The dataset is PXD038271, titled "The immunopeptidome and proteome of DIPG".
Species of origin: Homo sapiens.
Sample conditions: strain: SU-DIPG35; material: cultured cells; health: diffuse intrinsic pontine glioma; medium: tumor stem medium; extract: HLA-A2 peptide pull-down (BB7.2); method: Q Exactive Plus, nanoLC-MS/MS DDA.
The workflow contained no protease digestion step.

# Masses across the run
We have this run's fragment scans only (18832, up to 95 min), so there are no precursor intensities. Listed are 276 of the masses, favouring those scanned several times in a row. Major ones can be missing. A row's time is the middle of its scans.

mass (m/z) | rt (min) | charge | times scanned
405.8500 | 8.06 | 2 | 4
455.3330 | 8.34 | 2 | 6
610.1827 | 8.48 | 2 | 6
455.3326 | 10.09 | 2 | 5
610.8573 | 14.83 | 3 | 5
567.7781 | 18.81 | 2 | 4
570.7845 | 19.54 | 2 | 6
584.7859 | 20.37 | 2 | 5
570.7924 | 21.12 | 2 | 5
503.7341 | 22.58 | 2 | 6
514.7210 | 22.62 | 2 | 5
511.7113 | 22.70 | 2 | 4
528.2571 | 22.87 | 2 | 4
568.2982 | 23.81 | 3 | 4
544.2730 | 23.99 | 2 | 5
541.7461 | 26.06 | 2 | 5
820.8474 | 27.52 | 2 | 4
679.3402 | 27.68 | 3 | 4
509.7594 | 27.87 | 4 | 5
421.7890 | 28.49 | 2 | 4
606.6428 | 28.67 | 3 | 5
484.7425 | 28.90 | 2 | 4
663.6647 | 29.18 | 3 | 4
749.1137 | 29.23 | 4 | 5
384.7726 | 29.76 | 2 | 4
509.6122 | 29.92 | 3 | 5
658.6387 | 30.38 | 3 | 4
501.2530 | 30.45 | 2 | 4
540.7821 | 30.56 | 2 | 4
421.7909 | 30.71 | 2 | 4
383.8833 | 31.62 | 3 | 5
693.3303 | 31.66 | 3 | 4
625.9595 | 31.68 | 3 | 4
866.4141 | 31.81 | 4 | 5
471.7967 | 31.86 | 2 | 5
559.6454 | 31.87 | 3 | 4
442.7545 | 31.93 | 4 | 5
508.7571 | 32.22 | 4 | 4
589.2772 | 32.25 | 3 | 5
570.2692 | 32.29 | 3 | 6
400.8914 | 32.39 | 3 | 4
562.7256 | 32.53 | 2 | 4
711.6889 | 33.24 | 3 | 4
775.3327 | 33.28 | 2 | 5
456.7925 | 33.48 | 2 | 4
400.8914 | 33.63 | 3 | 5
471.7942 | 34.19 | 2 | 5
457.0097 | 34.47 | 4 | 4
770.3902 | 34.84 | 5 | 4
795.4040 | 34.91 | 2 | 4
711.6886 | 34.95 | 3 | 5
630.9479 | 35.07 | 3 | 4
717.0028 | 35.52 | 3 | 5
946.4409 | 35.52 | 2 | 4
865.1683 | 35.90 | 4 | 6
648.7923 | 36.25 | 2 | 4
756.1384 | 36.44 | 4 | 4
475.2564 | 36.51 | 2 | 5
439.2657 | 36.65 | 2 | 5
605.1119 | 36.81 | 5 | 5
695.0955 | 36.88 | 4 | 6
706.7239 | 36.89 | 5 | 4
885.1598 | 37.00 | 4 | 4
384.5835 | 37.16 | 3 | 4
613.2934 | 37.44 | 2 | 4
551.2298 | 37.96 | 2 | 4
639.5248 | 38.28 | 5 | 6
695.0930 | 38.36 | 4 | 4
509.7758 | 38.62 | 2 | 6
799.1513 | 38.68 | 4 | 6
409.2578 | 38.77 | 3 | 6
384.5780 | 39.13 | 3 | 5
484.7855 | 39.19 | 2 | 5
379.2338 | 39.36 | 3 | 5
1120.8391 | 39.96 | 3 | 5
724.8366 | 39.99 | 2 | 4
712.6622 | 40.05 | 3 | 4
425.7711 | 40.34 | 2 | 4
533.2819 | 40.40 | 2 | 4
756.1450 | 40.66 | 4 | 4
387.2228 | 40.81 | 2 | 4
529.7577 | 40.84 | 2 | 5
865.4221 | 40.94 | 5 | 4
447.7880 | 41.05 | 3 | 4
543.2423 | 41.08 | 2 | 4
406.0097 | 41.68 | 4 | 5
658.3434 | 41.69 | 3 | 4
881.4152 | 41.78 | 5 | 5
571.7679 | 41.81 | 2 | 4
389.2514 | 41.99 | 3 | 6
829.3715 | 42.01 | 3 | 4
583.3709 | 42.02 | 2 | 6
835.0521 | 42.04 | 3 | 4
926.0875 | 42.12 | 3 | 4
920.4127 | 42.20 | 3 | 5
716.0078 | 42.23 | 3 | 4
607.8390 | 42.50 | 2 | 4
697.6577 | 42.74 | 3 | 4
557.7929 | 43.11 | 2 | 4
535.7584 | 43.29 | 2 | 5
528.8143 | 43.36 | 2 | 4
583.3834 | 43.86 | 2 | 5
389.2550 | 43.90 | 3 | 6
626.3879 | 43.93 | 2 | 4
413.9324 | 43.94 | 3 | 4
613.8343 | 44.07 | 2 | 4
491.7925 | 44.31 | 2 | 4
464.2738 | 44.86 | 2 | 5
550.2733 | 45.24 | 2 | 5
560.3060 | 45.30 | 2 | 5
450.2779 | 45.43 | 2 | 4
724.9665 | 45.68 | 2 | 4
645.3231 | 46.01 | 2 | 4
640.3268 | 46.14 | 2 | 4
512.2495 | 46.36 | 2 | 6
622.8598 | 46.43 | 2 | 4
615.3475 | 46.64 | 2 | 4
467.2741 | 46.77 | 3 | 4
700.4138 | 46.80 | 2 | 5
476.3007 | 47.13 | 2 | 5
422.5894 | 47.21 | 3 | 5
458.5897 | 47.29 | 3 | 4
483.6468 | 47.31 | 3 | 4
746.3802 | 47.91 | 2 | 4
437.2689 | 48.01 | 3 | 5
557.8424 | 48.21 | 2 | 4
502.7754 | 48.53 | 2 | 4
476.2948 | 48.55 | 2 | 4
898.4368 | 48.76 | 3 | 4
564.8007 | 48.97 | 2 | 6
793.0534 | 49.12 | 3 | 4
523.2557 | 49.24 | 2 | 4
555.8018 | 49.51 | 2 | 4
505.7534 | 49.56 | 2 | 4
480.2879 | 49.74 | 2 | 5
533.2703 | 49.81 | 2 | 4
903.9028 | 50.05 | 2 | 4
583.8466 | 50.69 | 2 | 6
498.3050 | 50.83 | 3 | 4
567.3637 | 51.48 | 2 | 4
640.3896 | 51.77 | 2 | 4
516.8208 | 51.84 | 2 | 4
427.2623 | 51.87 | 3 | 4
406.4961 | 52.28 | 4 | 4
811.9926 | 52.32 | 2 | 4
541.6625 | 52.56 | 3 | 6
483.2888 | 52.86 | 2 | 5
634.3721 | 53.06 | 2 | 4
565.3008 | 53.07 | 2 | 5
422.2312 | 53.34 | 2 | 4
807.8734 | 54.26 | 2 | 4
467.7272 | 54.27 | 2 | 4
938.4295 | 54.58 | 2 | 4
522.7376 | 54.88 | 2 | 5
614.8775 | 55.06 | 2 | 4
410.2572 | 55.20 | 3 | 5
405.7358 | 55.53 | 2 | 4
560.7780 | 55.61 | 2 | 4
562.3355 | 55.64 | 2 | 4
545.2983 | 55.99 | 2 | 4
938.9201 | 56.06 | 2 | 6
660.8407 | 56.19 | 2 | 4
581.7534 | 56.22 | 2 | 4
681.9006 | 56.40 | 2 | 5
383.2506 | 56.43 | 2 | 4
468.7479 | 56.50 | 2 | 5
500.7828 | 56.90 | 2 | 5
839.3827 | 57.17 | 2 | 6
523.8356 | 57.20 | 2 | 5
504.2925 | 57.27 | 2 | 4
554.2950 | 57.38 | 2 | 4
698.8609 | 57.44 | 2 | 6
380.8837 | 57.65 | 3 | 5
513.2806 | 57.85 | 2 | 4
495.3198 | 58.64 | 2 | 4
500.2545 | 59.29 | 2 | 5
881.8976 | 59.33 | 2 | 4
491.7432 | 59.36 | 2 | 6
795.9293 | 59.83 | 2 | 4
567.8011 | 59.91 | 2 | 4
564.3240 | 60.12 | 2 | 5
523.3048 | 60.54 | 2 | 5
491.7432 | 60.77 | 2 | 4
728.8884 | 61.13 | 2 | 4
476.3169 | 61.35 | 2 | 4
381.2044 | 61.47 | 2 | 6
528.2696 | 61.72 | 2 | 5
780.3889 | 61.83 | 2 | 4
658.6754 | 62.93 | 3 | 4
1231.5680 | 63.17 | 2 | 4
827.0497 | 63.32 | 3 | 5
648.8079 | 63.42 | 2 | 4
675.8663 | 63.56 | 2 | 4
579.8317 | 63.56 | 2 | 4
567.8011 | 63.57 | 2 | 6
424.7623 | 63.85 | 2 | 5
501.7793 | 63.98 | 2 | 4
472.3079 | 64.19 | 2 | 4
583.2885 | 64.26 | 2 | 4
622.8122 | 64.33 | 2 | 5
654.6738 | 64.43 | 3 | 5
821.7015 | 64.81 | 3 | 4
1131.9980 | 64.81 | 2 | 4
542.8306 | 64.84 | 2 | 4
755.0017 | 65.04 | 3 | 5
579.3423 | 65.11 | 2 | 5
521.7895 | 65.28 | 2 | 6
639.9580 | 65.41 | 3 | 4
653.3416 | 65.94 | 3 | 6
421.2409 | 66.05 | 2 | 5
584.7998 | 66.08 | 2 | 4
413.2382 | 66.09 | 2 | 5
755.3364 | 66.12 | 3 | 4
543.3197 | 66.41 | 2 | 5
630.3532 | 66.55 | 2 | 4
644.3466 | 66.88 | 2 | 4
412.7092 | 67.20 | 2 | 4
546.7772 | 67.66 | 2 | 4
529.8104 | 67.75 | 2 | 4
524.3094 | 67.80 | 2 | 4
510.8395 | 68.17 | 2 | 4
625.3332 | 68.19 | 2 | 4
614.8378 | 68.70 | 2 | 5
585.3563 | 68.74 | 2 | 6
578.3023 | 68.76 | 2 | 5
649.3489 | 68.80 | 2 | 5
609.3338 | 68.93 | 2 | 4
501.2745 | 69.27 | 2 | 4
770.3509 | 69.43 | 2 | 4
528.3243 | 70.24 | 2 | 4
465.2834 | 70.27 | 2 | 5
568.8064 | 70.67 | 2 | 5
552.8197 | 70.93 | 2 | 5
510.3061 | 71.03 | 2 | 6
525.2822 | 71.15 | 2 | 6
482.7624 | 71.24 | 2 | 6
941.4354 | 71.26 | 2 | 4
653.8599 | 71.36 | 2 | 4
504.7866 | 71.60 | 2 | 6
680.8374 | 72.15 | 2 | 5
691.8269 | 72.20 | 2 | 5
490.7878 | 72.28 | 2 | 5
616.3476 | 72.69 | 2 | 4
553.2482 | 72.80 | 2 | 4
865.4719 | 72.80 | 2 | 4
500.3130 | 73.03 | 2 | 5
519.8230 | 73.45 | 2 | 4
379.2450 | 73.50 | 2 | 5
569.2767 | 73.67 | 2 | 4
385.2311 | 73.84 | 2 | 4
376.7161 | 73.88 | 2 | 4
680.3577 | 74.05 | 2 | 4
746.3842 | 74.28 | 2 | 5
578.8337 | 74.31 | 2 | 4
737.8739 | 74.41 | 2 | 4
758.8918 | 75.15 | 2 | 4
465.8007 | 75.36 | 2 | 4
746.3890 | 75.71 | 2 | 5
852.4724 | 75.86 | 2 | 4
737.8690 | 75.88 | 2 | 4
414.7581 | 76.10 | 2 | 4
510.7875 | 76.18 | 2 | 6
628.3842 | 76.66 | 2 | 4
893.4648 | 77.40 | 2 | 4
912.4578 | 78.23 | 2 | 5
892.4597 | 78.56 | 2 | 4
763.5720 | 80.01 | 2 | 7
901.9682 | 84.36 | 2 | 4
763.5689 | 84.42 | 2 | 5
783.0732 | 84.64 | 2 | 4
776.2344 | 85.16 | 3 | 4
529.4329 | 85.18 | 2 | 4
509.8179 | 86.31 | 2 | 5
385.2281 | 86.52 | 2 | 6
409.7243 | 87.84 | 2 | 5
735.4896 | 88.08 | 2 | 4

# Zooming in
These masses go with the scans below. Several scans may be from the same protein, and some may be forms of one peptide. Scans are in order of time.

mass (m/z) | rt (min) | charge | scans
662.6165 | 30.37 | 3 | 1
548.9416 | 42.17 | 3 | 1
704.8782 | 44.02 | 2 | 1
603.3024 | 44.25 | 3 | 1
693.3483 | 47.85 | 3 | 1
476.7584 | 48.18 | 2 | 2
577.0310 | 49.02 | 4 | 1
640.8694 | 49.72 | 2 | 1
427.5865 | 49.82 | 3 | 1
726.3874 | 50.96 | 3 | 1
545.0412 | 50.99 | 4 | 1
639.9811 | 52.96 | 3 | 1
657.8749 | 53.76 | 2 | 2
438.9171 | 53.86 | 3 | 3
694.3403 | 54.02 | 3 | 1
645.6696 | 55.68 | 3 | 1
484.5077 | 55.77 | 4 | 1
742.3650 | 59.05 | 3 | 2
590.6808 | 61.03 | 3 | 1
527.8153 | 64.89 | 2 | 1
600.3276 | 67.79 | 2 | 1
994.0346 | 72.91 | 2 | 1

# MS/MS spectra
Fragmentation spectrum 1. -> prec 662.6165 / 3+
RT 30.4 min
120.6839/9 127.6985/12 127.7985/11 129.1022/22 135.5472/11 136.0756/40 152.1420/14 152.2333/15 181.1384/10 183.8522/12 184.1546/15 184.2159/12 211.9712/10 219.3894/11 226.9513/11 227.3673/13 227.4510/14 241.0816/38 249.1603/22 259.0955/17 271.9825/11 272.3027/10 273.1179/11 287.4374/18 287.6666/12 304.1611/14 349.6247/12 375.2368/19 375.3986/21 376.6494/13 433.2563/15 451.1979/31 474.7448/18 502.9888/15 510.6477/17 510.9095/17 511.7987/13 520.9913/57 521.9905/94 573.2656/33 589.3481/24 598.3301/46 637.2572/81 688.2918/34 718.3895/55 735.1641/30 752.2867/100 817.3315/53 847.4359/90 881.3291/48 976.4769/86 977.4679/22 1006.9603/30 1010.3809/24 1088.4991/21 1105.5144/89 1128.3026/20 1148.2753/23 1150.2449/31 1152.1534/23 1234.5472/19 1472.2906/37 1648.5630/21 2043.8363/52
Fragment matches: 304.16 y2+; 451.20 y3+; 637.26 y5+; 752.29 y6+; 376.65 y6++; 881.33 y7+; 1010.38 y8+; 433.26 b3+; 589.35 b5+; 718.39 b6+; 847.44 b7+; 976.48 b8+; 1105.51 b9+; 1234.55 b10+; 573.27 y5-CH4SO+; 688.29 y6-CH4SO+; 817.33 y7-CH4SO+; 1088.50 b9-NH3+; 249.16 a2+; 136.08 immonium Y
Putative IDs:
* YIRGVEEEEEDGEM(ox)RE - confident, 99%
From: Small nuclear ribonucleoprotein F (SNRPF, P62306)

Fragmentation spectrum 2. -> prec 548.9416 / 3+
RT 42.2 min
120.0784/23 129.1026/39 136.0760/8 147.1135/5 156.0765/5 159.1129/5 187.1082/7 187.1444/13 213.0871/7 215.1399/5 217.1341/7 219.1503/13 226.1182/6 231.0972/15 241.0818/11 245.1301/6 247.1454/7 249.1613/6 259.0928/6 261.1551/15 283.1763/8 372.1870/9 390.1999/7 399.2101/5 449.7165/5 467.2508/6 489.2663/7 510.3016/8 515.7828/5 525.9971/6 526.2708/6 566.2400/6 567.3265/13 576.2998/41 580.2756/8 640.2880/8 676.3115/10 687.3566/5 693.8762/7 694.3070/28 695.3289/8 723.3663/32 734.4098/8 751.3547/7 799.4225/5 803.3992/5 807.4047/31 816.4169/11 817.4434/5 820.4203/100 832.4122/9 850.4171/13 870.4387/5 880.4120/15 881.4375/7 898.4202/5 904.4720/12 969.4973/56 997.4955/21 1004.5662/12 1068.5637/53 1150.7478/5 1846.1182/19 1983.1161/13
Fragment matches: 147.11 y1+; 261.16 y2+; 390.20 y3+; 489.27 y4+; 576.30 y5+; 723.37 y6+; 820.42 y7+; 467.25 y8++; 693.88 y13++; 259.09 b2+; 129.10 y1-H2O+; 372.19 y3-H2O+; 803.40 y7-NH3+; 241.08 b2-H2O+; 580.28 b6-H2O+; 694.31 b7-H2O+; 807.40 b8-H2O+; 526.27 b10-H2O++; 231.10 a2+; 159.11 internal SV-CO; 187.11 internal SV; 217.13 internal PF-CO; 245.13 internal PF; 283.18 internal PGK; 510.30 internal PGKNL; 120.08 immonium F
Putative IDs:
* EEGPGKNLPFSVENK - confident, 99%
From: Cytochrome c oxidase subunit 7C, mitochondrial (COX7C, P15954)

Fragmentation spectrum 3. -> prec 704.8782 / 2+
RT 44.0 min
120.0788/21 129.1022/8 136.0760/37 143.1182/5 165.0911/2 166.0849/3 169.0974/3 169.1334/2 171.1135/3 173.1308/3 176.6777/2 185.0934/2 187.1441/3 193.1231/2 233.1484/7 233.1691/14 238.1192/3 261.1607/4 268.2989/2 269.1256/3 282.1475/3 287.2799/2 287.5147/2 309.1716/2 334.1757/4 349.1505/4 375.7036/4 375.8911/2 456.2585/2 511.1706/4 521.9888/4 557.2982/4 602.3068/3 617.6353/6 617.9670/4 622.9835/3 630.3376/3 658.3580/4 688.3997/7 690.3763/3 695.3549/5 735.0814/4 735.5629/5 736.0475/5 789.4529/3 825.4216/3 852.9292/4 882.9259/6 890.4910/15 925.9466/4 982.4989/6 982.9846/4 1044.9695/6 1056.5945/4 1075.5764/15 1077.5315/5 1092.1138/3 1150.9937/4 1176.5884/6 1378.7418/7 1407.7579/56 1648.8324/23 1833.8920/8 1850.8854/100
Fragment matches: 233.15 y2+; 688.40 y7+; 789.45 y8+; 890.49 y9+; 1075.58 y11+; 171.11 b2+; 334.18 b3+; 1077.53 b11+; 1176.59 b12+; 143.12 a2+; 349.15 internal YGQ; 136.08 immonium Y
Putative IDs:
* GLYGQTTGKGNVTL - confident, 99%
From: Small COPII coat GTPase SAR1A (SAR1A, Q9NR31)

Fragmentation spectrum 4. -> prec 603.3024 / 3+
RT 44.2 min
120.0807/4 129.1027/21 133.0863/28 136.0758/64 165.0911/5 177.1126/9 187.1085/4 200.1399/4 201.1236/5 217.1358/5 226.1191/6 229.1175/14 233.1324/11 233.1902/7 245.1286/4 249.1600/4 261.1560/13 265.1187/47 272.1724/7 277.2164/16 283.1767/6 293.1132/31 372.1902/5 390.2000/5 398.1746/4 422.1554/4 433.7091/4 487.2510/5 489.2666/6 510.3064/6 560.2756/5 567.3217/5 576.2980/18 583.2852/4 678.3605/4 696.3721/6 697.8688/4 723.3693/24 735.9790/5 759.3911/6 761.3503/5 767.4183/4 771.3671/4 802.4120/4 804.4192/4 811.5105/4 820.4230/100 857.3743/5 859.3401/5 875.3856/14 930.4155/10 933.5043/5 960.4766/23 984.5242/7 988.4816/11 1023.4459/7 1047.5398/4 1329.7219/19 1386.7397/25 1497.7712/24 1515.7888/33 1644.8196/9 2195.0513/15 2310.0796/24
Compared with scan 2, the neutral mass is about 163.08 Da heavier. The peaks in common include that scan's y2+, y3+, y4+, y5+, y6+ and y7+.
Fragment matches: 261.16 y2+; 390.20 y3+; 489.27 y4+; 576.30 y5+; 723.37 y6+; 820.42 y7+; 933.50 y8+; 1047.54 y9+; 1329.72 y12+; 1386.74 y13+; 1515.79 y14+; 1644.82 y15+; 293.11 b2+; 422.16 b3+; 761.35 b7+; 875.39 b8+; 988.48 b9+; 129.10 y1-H2O+; 372.19 y3-H2O+; 802.41 y7-H2O+; 1497.77 y14-H2O+; 857.37 b8-H2O+; 265.12 a2+; 960.48 a9+; 187.11 internal SV; 201.12 internal VE-CO; 217.14 internal PF-CO; 229.12 internal VE; 245.13 internal PF; 283.18 internal PGK; 510.31 internal PGKNL; 560.28 internal PFSVE; 120.08 immonium F; 136.08 immonium Y
Putative IDs:
* YEEGPGKNLPFSVENK - confident, 99%
From: Cytochrome c oxidase subunit 7C, mitochondrial (COX7C, P15954)

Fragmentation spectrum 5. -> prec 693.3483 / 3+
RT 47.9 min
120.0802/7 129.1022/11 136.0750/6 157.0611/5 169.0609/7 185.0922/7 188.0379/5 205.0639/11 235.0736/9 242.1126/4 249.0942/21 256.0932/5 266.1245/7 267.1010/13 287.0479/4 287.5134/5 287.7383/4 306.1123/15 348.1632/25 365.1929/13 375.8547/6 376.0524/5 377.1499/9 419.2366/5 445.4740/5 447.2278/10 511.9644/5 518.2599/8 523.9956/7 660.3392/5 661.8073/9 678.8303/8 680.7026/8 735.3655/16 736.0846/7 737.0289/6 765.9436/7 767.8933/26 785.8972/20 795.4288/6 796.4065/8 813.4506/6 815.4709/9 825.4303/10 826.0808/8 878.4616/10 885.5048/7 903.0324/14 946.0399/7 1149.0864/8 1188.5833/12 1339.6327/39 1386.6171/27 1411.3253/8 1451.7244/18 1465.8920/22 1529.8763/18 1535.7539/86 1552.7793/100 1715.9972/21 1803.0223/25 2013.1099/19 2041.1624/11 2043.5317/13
Fragment matches: 267.10 y2+; 266.12 b2+; 365.19 b3+; 678.83 b12++; 735.37 b13++; 785.90 b14++; 306.11 y3-H2O+; 377.15 y4-H2O+; 348.16 b3-NH3+; 795.43 b7-H2O+; 796.41 b7-NH3+; 1339.63 b12-NH3+; 1451.72 b13-H2O+; 1552.78 b14-H2O+
Putative IDs:
* QHVPTLHPTSEELTIAGM(ox)T - fairly confident, 90%
From: Small COPII coat GTPase SAR1A (SAR1A, Q9NR31) (or a close relative)

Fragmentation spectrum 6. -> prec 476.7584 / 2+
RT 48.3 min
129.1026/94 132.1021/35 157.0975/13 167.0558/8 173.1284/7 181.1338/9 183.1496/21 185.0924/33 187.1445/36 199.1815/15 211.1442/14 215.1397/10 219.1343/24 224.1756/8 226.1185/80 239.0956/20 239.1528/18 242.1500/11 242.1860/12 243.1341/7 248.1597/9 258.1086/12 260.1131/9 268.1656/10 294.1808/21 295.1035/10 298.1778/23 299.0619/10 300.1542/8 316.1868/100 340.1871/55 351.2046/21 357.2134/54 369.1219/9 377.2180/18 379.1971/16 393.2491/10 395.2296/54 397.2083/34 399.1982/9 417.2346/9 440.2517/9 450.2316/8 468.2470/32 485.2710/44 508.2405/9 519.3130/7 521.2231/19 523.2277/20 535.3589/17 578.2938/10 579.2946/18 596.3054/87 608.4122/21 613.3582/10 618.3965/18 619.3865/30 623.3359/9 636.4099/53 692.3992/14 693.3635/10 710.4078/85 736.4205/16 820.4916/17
Fragment matches: 132.10 y1+; 357.21 y3+; 485.27 y4+; 211.14 b2+; 268.17 b3+; 397.21 b4+; 468.25 b5+; 596.31 b6+; 693.36 b7+; 242.15 y2-H2O+; 243.13 y2-NH3+; 340.19 y3-NH3+; 379.20 b4-H2O+; 450.23 b5-H2O+; 578.29 b6-H2O+; 183.15 a2+; 440.25 a5+; 258.11 internal GEA; 300.15 internal LGE
Putative IDs:
* PLGEAQPQI - confident, 99%
From: Inositol polyphosphate 5-phosphatase K (INPP5K, Q9BT40)
Probable second peptide in the scan: KIPPVTPSI, charge 2, m/z 476.29; its peaks: 219.13 y2+; 242.19 b2+; 316.19 y3+; 417.23 y4+; 535.36 b5+; 613.36 y6+; 636.41 b6+; 710.41 y7+; 820.49 b8+

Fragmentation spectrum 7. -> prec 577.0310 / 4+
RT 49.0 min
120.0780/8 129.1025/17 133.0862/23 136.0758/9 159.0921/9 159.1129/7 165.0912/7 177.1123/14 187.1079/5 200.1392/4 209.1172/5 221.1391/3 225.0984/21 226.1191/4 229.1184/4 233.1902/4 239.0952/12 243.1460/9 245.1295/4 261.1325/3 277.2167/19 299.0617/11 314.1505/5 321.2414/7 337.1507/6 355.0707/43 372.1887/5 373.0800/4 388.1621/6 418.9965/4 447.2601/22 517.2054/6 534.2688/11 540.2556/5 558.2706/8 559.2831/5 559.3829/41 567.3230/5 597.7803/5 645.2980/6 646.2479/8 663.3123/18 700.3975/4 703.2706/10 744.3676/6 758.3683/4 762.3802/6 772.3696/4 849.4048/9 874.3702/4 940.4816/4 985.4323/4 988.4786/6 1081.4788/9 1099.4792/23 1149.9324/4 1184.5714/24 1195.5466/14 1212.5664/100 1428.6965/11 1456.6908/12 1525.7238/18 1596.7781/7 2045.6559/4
Fragment matches: 534.27 y4+; 663.31 y5+; 762.38 y6+; 849.40 y7+; 225.10 b2+; 388.16 b3+; 517.21 b4+; 646.25 b5+; 703.27 b6+; 985.43 b9+; 1099.48 b10+; 1212.57 b11+; 1456.69 b13+; 772.37 b14++; 645.30 y5-H2O+; 744.37 y6-H2O+; 1081.48 b10-H2O+; 1195.55 b11-NH3+; 597.78 b11-H2O++; 1525.72 b14-H2O+; 1184.57 a11+; 1428.70 a13+; 159.11 internal SV-CO; 187.11 internal SV; 229.12 internal VE; 243.15 internal KN; 245.13 internal PF; 372.19 internal ENK; 558.27 internal ENKW; 136.08 immonium Y; 159.09 immonium W
Putative IDs:
* SHYEEGPGKNLPFSVENKWS - confident, 99%
From: Cytochrome c oxidase subunit 7C, mitochondrial (COX7C, P15954)

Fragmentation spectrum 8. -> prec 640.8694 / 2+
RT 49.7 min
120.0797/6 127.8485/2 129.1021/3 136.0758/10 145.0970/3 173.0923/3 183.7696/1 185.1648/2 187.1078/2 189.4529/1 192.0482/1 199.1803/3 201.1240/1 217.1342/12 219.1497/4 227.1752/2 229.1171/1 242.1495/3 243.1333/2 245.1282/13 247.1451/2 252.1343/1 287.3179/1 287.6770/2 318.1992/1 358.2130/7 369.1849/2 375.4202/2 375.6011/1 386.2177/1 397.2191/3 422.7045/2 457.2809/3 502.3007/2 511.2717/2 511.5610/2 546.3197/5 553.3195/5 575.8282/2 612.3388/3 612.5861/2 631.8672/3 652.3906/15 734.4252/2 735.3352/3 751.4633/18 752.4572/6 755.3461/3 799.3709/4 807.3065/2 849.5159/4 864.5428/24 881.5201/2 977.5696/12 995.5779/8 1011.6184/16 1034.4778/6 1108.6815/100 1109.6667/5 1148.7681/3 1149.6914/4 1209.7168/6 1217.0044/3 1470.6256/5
Fragment matches: 397.22 y3+; 553.32 y4+; 652.39 y5+; 751.46 y6+; 864.54 y7+; 1011.62 y8+; 1108.68 y9+; 1209.72 y10+; 173.09 b2+; 243.13 y2-NH3+; 734.43 y6-NH3+; 546.32 y9-NH3++; 252.13 b3-H2O+; 502.30 b9-H2O++; 145.10 a2+; 242.15 a3+; 631.87 precursor-H2O++; 217.13 internal PF-CO; 245.13 internal PF; 358.21 internal PFL; 457.28 internal PFLV; 120.08 immonium F
Putative IDs:
* ATPFLVVRHQL - confident, 99%
From: Cytochrome c oxidase subunit 7C, mitochondrial (COX7C, P15954)

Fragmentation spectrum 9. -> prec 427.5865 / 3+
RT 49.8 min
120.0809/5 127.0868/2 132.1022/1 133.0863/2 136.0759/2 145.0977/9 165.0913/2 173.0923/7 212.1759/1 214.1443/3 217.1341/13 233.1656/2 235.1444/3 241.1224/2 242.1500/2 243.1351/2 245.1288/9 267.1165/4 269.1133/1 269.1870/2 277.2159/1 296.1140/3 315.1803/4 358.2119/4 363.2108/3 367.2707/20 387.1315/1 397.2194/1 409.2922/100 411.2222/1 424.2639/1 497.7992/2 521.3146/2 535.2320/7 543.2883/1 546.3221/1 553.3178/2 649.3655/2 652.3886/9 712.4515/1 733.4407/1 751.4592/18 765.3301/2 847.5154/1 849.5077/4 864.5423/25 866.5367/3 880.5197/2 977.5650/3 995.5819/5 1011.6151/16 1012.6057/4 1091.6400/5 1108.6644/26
Same neutral mass as scan 8, in a different charge state and at about the same time. The peaks in common include that scan's b2+, y3+, y4+, y5+, y6+, y7+, y8+ and y9+.
Fragment matches: 132.10 y1+; 397.22 y3+; 553.32 y4+; 652.39 y5+; 751.46 y6+; 864.54 y7+; 1011.62 y8+; 1108.66 y9+; 173.09 b2+; 243.14 y2-NH3+; 847.52 y7-NH3+; 424.26 y7-NH3++; 497.80 y8-NH3++; 1091.64 y9-NH3+; 546.32 y9-NH3++; 145.10 a2+; 242.15 a3+; 358.21 internal PFL; 712.45 internal PFLVVR; 120.08 immonium F
Putative IDs:
* ATPFLVVRHQL - confident, 99%
From: Cytochrome c oxidase subunit 7C, mitochondrial (COX7C, P15954)

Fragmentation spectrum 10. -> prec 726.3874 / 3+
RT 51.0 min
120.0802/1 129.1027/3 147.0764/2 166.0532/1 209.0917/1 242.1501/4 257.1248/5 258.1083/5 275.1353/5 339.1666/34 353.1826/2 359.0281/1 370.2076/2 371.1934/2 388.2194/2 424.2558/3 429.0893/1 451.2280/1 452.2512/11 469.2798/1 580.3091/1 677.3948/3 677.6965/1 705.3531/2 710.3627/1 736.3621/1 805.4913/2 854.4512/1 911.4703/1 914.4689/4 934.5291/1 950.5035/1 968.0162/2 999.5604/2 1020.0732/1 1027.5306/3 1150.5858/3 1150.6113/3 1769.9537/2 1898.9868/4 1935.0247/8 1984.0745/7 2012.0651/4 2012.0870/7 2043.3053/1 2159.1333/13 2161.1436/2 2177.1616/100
Fragment matches: 677.39 y5+; 805.49 y6+; 934.53 y7+; 1150.61 y9+; 911.47 y15++; 1935.02 y16+; 968.02 y16++; 914.47 b8+; 1769.95 b15+; 1898.99 b16+; 2012.09 b17+; 1984.07 a17+; 2177.16 precursor+; 120.08 immonium F
Putative IDs:
* NKIDRTDAISEEKLREIF - fairly confident, 90%
From: Small COPII coat GTPase SAR1A (SAR1A, Q9NR31)

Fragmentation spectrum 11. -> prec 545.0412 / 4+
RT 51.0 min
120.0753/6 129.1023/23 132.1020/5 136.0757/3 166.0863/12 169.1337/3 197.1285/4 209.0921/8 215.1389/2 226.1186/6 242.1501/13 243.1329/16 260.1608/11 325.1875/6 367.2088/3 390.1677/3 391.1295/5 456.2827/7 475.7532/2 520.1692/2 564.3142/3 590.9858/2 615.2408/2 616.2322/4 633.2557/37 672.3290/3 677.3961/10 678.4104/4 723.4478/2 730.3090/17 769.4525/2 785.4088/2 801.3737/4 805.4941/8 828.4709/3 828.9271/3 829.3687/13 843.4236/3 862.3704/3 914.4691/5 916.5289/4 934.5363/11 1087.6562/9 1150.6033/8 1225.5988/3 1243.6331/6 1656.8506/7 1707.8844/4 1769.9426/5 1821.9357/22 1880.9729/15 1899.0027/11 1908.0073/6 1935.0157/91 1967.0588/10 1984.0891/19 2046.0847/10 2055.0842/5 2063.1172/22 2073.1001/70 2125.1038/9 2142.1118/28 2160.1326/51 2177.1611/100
Same neutral mass as scan 10, at another charge and at about the same time. Recurring here: scan 10's b8+, b15+, b16+, y5+, y6+, y7+, y9+ and y16+.
Fragment matches: 166.09 y1+; 564.31 y4+; 677.40 y5+; 805.49 y6+; 934.54 y7+; 1150.60 y9+; 1821.94 y15+; 1935.02 y16+; 2063.12 y17+; 843.42 b7+; 914.47 b8+; 1243.63 b11+; 1769.94 b15+; 1899.00 b16+; 916.53 y7-H2O+; 2046.08 y17-NH3+; 226.12 b2-NH3+; 1880.97 b16-H2O+; 2177.16 precursor+
Putative IDs:
* NKIDRTDAISEEKLREIF - confident, 99%
From: Small COPII coat GTPase SAR1A (SAR1A, Q9NR31)
Probable second peptide in the scan: IEM(ox)NEPVQL, charge 2, m/z 544.77; its peaks: 132.10 y1+; 243.13 b2+; 260.16 y2+; 390.17 b3+; 456.28 y4+; 633.26 b5+; 730.31 b6+

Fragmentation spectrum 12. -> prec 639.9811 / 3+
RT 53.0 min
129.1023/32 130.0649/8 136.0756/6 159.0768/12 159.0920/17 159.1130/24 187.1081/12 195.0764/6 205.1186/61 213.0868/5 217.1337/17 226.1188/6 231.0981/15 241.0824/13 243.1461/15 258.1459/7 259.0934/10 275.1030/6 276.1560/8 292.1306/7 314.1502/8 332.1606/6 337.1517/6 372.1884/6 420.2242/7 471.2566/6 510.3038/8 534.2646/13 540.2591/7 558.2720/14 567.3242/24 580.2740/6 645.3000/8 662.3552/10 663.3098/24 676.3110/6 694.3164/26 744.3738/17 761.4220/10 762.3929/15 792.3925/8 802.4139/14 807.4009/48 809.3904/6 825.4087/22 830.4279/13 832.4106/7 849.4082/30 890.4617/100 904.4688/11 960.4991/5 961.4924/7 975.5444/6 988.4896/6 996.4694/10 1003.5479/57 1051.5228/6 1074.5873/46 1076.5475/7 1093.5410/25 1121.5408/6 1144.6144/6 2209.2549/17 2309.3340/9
Relative to scan 2, this peptide measures about 273.12 Da heavier. Recurring here: scan 2's b2+. Shifted by that mass: scan 2's y1+ to 420.22 (y3+ here), y2+ to 534.26 (y4+ here), y3+ to 663.31 (y5+ here), y4+ to 762.39 (y6+ here), y5+ to 849.41 (y7+ here).
Fragment matches: 292.13 y2+; 420.22 y3+; 534.26 y4+; 663.31 y5+; 332.16 y5++; 762.39 y6+; 849.41 y7+; 996.47 y8+; 1093.54 y9+; 830.43 y15++; 259.09 b2+; 825.41 b8+; 645.30 y5-H2O+; 744.37 y6-H2O+; 241.08 b2-H2O+; 580.27 b6-H2O+; 694.32 b7-H2O+; 807.40 b8-H2O+; 904.47 b9-H2O+; 1051.52 b10-H2O+; 231.10 a2+; 372.19 internal ENK; 471.26 internal VENK; 510.30 internal PGKNL; 159.09 immonium W
Putative IDs:
* EEGPGKNLPFSVENKWS - confident, 99%
From: Cytochrome c oxidase subunit 7C, mitochondrial (COX7C, P15954)
Probable second peptide in the scan: KLYQEVEIASV, charge 2, m/z 639.85; its peaks: 205.12 y2+; 276.16 y3+; 662.36 b5+; 761.42 b6+; 890.46 b7+; 1003.55 b8+; 1074.59 b9+

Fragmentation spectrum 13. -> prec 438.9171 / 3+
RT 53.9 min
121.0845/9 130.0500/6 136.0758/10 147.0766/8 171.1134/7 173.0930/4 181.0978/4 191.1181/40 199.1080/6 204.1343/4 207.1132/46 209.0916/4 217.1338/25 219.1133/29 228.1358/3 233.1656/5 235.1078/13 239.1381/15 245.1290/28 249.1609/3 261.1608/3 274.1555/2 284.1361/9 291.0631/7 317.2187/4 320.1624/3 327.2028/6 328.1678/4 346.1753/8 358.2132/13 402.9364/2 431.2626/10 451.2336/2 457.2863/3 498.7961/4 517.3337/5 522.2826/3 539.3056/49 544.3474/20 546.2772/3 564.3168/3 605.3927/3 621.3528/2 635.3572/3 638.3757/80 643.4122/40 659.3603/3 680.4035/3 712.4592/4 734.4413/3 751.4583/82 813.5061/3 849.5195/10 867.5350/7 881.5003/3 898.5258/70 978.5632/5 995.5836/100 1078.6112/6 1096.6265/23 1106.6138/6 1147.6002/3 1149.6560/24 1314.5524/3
Fragment matches: 147.08 y1+; 284.14 y2+; 539.31 y4+; 638.38 y5+; 751.46 y6+; 898.53 y7+; 995.58 y8+; 1096.63 y9+; 219.11 b2+; 320.16 b3+; 130.05 y1-NH3+; 522.28 y4-NH3+; 621.35 y5-NH3+; 881.50 y7-NH3+; 1078.61 y9-H2O+; 1149.66 y10-H2O+; 546.28 b5-H2O+; 659.36 b6-H2O+; 191.12 a2+; 171.11 internal TP-CO; 173.09 internal AT; 181.10 internal TP-H2O; 199.11 internal TP; 217.13 internal PF-CO; 233.17 internal FL-CO; 245.13 internal PF; 261.16 internal FL; 328.17 internal TPF-H2O; 346.18 internal TPF; 358.21 internal PFL
Putative IDs:
* FATPFLVVRHQ - confident, 99%
From: Cytochrome c oxidase subunit 7C, mitochondrial (COX7C, P15954)
Probable second peptide in the scan: EHALLAYTLGVK, charge 3, m/z 438.92; its peaks: 451.23 b4+; 517.33 y5+; 564.32 b5+; 680.40 y6+

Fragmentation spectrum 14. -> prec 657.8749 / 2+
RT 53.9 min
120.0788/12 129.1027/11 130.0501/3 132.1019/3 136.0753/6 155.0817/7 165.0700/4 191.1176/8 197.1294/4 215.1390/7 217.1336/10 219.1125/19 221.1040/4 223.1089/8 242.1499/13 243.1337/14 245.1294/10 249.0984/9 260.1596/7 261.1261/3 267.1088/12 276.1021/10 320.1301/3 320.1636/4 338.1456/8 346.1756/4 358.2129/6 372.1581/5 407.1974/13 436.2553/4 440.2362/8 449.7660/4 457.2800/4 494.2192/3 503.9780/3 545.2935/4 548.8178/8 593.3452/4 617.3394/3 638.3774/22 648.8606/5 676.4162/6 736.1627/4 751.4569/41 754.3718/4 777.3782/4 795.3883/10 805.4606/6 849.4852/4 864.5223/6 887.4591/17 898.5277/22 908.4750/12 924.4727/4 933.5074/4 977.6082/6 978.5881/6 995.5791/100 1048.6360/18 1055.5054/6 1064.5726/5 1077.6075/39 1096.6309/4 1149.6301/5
The same neutral mass as scan 13, in a different charge state and at about the same time. Shared peaks include scan 13's b2+, b3+, y5+, y6+, y7+, y8+ and y9+.
Fragment matches: 440.24 y3+; 638.38 y5+; 751.46 y6+; 898.53 y7+; 449.77 y7++; 995.58 y8+; 1096.63 y9+; 548.82 y9++; 219.11 b2+; 320.16 b3+; 130.05 y1-NH3+; 267.11 y2-NH3+; 191.12 a2+; 648.86 precursor-H2O++; 217.13 internal PF-CO; 245.13 internal PF; 346.18 internal TPF; 358.21 internal PFL; 457.28 internal PFLV; 120.08 immonium F
Putative IDs:
* FATPFLVVRHQ - confident, 99%
From: Cytochrome c oxidase subunit 7C, mitochondrial (COX7C, P15954)
Probable second peptide in the scan: SYKDSTLIM(ox)QL, charge 2, m/z 657.83; its peaks: 132.10 y1+; 260.16 y2+; 407.20 y3+; 795.39 b7+; 908.48 b8+; 1055.51 b9+; 1064.57 y9+

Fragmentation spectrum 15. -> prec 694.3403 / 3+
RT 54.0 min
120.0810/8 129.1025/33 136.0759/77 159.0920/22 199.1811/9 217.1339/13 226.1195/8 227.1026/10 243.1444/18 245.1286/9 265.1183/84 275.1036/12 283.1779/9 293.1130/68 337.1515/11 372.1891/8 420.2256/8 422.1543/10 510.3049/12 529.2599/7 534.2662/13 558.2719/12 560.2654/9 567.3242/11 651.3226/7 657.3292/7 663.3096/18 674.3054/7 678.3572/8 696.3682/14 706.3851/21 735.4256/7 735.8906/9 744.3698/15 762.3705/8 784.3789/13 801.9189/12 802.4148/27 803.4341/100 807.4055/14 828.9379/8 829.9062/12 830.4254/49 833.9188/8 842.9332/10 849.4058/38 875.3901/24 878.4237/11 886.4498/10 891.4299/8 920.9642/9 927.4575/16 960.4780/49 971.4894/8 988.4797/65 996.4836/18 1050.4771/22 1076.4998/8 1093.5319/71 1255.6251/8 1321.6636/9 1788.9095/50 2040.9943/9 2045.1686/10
Compared with scan 12, the neutral mass is about 163.08 Da heavier. The peaks in common include that scan's y3+, y4+, y5+, y7+, y8+, y9+ and y15++. Moved by the same mass: that scan's b8+ to 988.48 (b9+ here).
Fragment matches: 420.23 y3+; 534.27 y4+; 663.31 y5+; 762.37 y6+; 849.41 y7+; 996.48 y8+; 1093.53 y9+; 801.92 y14++; 830.43 y15++; 1788.91 y16+; 293.11 b2+; 422.15 b3+; 875.39 b8+; 988.48 b9+; 744.37 y6-H2O+; 1076.50 y9-NH3+; 275.10 b2-H2O+; 651.32 b12-H2O++; 886.45 b16-H2O++; 265.12 a2+; 960.48 a9+; 217.13 internal PF-CO; 243.14 internal KN; 245.13 internal PF; 283.18 internal PGK; 372.19 internal ENK; 510.30 internal PGKNL; 120.08 immonium F; 136.08 immonium Y; 159.09 immonium W
Putative IDs:
* YEEGPGKNLPFSVENKWS - confident, 99%
From: Cytochrome c oxidase subunit 7C, mitochondrial (COX7C, P15954)

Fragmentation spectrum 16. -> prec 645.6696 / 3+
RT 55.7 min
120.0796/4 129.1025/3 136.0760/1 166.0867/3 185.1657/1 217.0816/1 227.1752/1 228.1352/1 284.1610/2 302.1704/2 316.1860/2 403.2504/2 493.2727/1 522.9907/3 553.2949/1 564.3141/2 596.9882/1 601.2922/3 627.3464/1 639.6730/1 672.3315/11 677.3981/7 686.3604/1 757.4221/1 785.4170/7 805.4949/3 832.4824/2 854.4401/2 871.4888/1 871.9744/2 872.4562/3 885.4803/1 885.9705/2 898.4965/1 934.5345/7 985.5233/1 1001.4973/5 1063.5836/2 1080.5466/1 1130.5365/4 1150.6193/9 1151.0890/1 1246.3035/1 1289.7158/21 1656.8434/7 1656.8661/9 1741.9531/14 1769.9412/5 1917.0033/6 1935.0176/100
Compared with scan 11, the neutral mass is about 242.15 Da lighter. Recurring here: that scan's y1+, y4+, y5+, y6+, y7+ and y9+. Moved by the same mass: scan 11's b8+ to 672.33 (b6+ here), b11+ to 1001.50 (b9+ here), b16+ to 1656.87 (b14+ here).
Fragment matches: 166.09 y1+; 564.31 y4+; 677.40 y5+; 805.49 y6+; 403.25 y6++; 934.53 y7+; 1063.58 y8+; 1150.62 y9+; 601.29 b5+; 672.33 b6+; 785.42 b7+; 872.46 b8+; 1001.50 b9+; 1130.54 b10+; 686.36 b12++; 1656.87 b14+; 1769.94 b15+; 885.48 b15++; 854.44 b8-H2O+; 757.42 a7+; 1741.95 a15+; 639.67 precursor-H2O+++; 1935.02 precursor+; 120.08 immonium F
Putative IDs:
* IDRTDAISEEKLREIF - confident, 99%
From: Small COPII coat GTPase SAR1A (SAR1A, Q9NR31)

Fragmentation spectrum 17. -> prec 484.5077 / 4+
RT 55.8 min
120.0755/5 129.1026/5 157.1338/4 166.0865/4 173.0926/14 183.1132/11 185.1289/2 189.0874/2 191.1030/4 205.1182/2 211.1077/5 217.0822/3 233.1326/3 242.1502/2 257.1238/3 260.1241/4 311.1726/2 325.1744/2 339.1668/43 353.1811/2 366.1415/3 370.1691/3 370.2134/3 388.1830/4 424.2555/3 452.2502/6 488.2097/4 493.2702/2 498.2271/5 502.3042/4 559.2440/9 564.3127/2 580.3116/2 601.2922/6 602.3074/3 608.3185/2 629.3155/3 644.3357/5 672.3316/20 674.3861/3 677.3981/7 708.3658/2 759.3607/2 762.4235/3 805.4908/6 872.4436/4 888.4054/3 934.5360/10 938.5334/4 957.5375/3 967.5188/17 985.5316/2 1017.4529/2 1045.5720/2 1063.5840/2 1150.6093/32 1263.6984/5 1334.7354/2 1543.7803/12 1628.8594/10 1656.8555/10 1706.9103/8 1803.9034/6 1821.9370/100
Same neutral mass as scan 16, in a different charge state and at about the same time. The peaks in common include that scan's b14+, y1+, y4+, y5+, y6+, y7+, y8+ and y9+.
Fragment matches: 166.09 y1+; 564.31 y4+; 677.40 y5+; 805.49 y6+; 934.54 y7+; 1063.58 y8+; 1150.61 y9+; 1263.70 y10+; 1334.74 y11+; 1706.91 y14+; 1821.94 y15+; 601.29 b5+; 672.33 b6+; 872.44 b8+; 1656.86 b14+; 1045.57 y8-H2O+; 211.11 b2-H2O+; 644.34 a6+; 1628.86 a14+; 157.13 internal AI-CO; 185.13 internal AI; 189.09 internal TD-CO; 217.08 internal TD; 488.21 internal DRTD
Putative IDs:
* IDRTDAISEEKLREIF - confident, 99%
From: Small COPII coat GTPase SAR1A (SAR1A, Q9NR31)

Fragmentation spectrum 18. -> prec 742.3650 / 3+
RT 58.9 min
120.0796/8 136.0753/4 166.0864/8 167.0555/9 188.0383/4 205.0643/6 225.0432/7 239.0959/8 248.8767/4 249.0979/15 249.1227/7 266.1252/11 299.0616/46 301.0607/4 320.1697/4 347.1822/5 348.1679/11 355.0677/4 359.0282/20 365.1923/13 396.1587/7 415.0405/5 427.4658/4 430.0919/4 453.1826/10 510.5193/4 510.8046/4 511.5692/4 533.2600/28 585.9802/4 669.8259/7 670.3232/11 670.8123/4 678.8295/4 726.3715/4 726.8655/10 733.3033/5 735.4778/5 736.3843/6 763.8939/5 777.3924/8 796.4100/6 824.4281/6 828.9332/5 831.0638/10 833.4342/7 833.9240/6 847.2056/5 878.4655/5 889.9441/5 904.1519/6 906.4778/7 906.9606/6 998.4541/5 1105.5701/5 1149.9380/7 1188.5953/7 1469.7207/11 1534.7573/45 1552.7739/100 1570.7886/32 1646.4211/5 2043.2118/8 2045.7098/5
Relative to scan 5, this peptide measures about 147.05 Da heavier. Shared peaks include that scan's b2+, b3+ and b12++.
Fragment matches: 166.09 y1+; 266.13 b2+; 365.19 b3+; 678.83 b12++; 1469.72 b13+; 1570.79 b14+; 906.48 b17++; 249.12 y2-H2O+; 396.16 y3-H2O+; 453.18 y4-H2O+; 249.10 b2-NH3+; 347.18 b3-H2O+; 348.17 b3-NH3+; 796.41 b7-NH3+; 669.83 b12-H2O++; 670.32 b12-NH3++; 726.37 b13-H2O++; 726.87 b13-NH3++; 1552.77 b14-H2O+; 777.39 b14-NH3++; 833.43 b15-H2O++; 833.92 b15-NH3++; 205.06 internal GM(ox); 120.08 immonium F
Putative IDs:
* QHVPTLHPTSEELTIAGM(ox)TF - fairly confident, 90%
From: Small COPII coat GTPase SAR1A (SAR1A, Q9NR31) (or a close relative)

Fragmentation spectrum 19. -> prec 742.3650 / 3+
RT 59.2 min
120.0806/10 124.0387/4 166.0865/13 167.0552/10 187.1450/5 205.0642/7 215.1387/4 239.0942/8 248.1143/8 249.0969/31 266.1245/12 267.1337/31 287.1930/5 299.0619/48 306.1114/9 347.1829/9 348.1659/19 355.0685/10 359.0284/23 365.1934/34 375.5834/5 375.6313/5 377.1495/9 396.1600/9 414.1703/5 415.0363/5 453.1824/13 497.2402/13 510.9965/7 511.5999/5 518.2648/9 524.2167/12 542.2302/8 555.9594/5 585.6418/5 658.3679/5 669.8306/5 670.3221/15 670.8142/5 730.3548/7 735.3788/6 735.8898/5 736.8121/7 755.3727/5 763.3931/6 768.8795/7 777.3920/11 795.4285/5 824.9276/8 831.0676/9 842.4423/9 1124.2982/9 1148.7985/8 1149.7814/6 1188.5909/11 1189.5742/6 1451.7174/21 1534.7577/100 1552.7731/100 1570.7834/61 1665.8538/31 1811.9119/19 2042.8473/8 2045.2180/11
Same precursor as scan 18 and at about the same time. The peaks in common include scan 18's b2+, b3+, b14+ and y1+.
Fragment matches: 166.09 y1+; 267.13 y2+; 414.17 y3+; 542.23 y5+; 266.12 b2+; 365.19 b3+; 735.38 b13++; 1570.78 b14+; 842.44 b15++; 1811.91 b17+; 396.16 y3-H2O+; 453.18 y4-H2O+; 524.22 y5-H2O+; 248.11 b2-H2O+; 249.10 b2-NH3+; 347.18 b3-H2O+; 348.17 b3-NH3+; 658.37 b6-H2O+; 795.43 b7-H2O+; 669.83 b12-H2O++; 670.32 b12-NH3++; 1451.72 b13-H2O+; 1552.77 b14-H2O+; 777.39 b14-NH3++; 1665.85 b15-H2O+; 187.15 internal TL-CO; 205.06 internal GM(ox); 215.14 internal TL; 306.11 internal GM(ox)T; 377.15 internal AGM(ox)T; 120.08 immonium F
Putative IDs:
* QHVPTLHPTSEELTIAGM(ox)TF - fairly confident, 90%
From: Small COPII coat GTPase SAR1A (SAR1A, Q9NR31) (or a close relative)

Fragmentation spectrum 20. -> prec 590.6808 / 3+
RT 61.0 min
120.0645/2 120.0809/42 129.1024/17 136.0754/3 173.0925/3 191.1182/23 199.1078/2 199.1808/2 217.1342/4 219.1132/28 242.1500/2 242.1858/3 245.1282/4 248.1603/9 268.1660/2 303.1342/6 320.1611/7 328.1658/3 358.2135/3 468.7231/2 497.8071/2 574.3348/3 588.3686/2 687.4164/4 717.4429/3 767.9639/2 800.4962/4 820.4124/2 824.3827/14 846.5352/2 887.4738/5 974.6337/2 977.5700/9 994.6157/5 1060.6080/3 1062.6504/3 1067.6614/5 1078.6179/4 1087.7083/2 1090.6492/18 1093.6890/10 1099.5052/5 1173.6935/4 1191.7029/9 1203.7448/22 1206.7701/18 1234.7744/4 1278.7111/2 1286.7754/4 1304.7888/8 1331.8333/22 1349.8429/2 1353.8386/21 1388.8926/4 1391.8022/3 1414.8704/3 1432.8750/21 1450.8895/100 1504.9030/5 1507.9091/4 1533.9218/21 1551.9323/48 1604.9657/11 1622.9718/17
Relative to scan 14, the neutral mass is about 455.29 Da heavier. Shared peaks include that scan's b2+ and b3+. Moved by the same mass: that scan's y7+ to 1353.84 (y11+ here), y8+ to 1450.89 (y12+ here), y9+ to 1551.93 (y13+ here).
Fragment matches: 120.06 y1+; 248.16 y2+; 994.62 y8+; 497.81 y8++; 1093.69 y9+; 1206.77 y10+; 1353.84 y11+; 1450.89 y12+; 1551.93 y13+; 1622.97 y14+; 219.11 b2+; 320.16 b3+; 1432.88 y12-H2O+; 717.44 y12-NH3++; 1533.92 y13-H2O+; 767.96 y13-NH3++; 1604.97 y14-H2O+; 1278.71 b11-H2O+; 1391.80 b12-H2O+; 191.12 a2+; 173.09 internal AT; 199.11 internal TP; 217.13 internal PF-CO; 242.15 internal QL; 242.19 internal LK; 245.13 internal PF; 358.21 internal PFL; 120.08 immonium F
Putative IDs:
* FATPFLVVRHQLLKT - confident, 99%
From: Cytochrome c oxidase subunit 7C, mitochondrial (COX7C, P15954)

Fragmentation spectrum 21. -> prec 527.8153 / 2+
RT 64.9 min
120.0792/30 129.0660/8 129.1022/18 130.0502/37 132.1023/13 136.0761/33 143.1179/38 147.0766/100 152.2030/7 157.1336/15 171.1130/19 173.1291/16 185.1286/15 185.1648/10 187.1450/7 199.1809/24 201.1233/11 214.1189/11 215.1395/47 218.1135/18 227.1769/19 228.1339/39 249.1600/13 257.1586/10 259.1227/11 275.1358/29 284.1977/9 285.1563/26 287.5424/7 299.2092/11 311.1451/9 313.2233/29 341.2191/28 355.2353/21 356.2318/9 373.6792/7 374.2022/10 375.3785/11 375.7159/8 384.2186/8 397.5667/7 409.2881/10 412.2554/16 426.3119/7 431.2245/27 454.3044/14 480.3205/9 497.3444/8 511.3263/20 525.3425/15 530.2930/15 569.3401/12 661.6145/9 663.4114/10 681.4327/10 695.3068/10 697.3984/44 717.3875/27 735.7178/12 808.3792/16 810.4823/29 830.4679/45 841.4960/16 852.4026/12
Fragment matches: 147.08 y1+; 218.11 y2+; 275.14 y3+; 374.20 y4+; 431.22 y5+; 530.29 y6+; 171.11 b2+; 228.13 b3+; 341.22 b4+; 454.30 b5+; 525.34 b6+; 681.43 b8+; 129.07 y1-H2O+; 130.05 y1-NH3+; 697.40 y8-NH3+; 810.48 y9-NH3+; 663.41 b8-H2O+; 143.12 a2+; 313.22 a4+; 497.34 a6+; 157.13 internal IA-CO; 185.13 internal IA; 199.18 internal LI-CO; 214.12 internal GVG; 227.18 internal LI; 284.20 internal GLI; 285.16 internal GVGA; 355.24 internal GLIA
Putative IDs:
* AVGLIAVGVGAQ - confident, 99%
From: CD63 antigen (CD63, P08962)

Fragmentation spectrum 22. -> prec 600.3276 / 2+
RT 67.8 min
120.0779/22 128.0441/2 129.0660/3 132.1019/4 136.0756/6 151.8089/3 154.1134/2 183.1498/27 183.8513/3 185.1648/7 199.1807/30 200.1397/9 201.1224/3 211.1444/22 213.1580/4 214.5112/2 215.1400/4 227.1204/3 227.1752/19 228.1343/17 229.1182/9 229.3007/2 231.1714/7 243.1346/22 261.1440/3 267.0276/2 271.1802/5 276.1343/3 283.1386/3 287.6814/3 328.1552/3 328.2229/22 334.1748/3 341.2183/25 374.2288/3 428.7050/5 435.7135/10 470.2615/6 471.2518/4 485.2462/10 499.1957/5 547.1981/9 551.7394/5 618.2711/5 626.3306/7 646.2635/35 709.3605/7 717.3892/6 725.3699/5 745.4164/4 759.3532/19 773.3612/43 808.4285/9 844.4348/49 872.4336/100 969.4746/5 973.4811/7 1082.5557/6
Fragment matches: 231.17 y2+; 328.22 y3+; 973.48 y8+; 227.18 b2+; 626.33 b5+; 773.36 b6+; 872.43 b7+; 969.47 b8+; 485.25 b8++; 213.16 y2-H2O+; 199.18 a2+; 844.43 a7+; 183.15 internal PL-CO; 211.14 internal PL; 499.20 internal DHM(ox)V; 547.20 internal FDHM(ox)
Putative IDs:
* ILFDHM(ox)VPLV - confident, 99%
From: Integrator complex subunit 15 (INTS15, Q96N11)

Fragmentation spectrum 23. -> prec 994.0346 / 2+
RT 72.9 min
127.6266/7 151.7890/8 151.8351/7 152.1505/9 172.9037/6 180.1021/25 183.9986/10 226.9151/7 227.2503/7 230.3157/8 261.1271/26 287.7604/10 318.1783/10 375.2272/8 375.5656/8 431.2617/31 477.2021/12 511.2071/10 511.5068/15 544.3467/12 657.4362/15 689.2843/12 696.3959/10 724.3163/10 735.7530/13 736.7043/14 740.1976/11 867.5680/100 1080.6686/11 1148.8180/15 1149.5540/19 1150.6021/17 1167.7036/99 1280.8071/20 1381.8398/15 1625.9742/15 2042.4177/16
Fragment matches: 318.18 y3+; 431.26 y4+; 544.35 y5+; 657.44 y6+; 867.57 y8+; 1080.67 y10+; 1167.70 y11+; 1280.81 y12+; 1381.84 y13+; 261.13 b2+; 477.20 b4+; 689.28 b6-H2O+
Putative IDs:
* LM(ox)TDETISNVPILILGNK - confident, 99%
From: Small COPII coat GTPase SAR1A (SAR1A, Q9NR31)

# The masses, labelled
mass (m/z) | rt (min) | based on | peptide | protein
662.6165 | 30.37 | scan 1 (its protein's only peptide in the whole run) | YIRGVEEEEEDGEM(ox)RE | SNRPF (rests on one peptide)
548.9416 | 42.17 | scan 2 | EEGPGKNLPFSVENK | COX7C
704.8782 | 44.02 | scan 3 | GLYGQTTGKGNVTL | SAR1A
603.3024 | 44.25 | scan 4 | YEEGPGKNLPFSVENK | COX7C
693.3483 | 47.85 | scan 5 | QHVPTLHPTSEELTIAGM(ox)T | SAR1A (or a close relative)
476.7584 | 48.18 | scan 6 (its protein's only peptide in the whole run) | PLGEAQPQI | INPP5K (rests on one peptide)
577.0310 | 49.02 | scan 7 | SHYEEGPGKNLPFSVENKWS | COX7C
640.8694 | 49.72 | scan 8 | ATPFLVVRHQL | COX7C
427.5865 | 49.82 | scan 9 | ATPFLVVRHQL | COX7C
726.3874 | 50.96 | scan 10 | NKIDRTDAISEEKLREIF | SAR1A
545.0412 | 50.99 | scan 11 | NKIDRTDAISEEKLREIF | SAR1A
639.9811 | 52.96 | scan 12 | EEGPGKNLPFSVENKWS | COX7C
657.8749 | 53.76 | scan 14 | FATPFLVVRHQ | COX7C
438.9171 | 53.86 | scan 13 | FATPFLVVRHQ | COX7C
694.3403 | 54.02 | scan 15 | YEEGPGKNLPFSVENKWS | COX7C
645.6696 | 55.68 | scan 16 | IDRTDAISEEKLREIF | SAR1A
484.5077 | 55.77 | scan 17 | IDRTDAISEEKLREIF | SAR1A
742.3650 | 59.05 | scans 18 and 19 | QHVPTLHPTSEELTIAGM(ox)TF | SAR1A (or a close relative)
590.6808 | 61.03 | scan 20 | FATPFLVVRHQLLKT | COX7C
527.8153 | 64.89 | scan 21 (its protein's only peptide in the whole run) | AVGLIAVGVGAQ | CD63 (rests on one peptide)
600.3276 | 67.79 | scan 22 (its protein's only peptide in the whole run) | ILFDHM(ox)VPLV | INTS15 (rests on one peptide)
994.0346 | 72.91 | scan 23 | LM(ox)TDETISNVPILILGNK | SAR1A

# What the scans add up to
- Scans 2, 4, 7, 8, 9, 12, 13, 14, 15 and 20: 8 peptides of Cytochrome c oxidase subunit 7C, mitochondrial (COX7C, P15954). These scans cover residues 17-36 and 49-63 of its 63 residues.
- Scans 3, 5, 10, 11, 16, 17, 18, 19 and 23: 6 peptides of Small COPII coat GTPase SAR1A (SAR1A, Q9NR31). These scans cover residues 52-71 and 118-165 of its 198 residues. 2 of the peptides could also come from a close relative.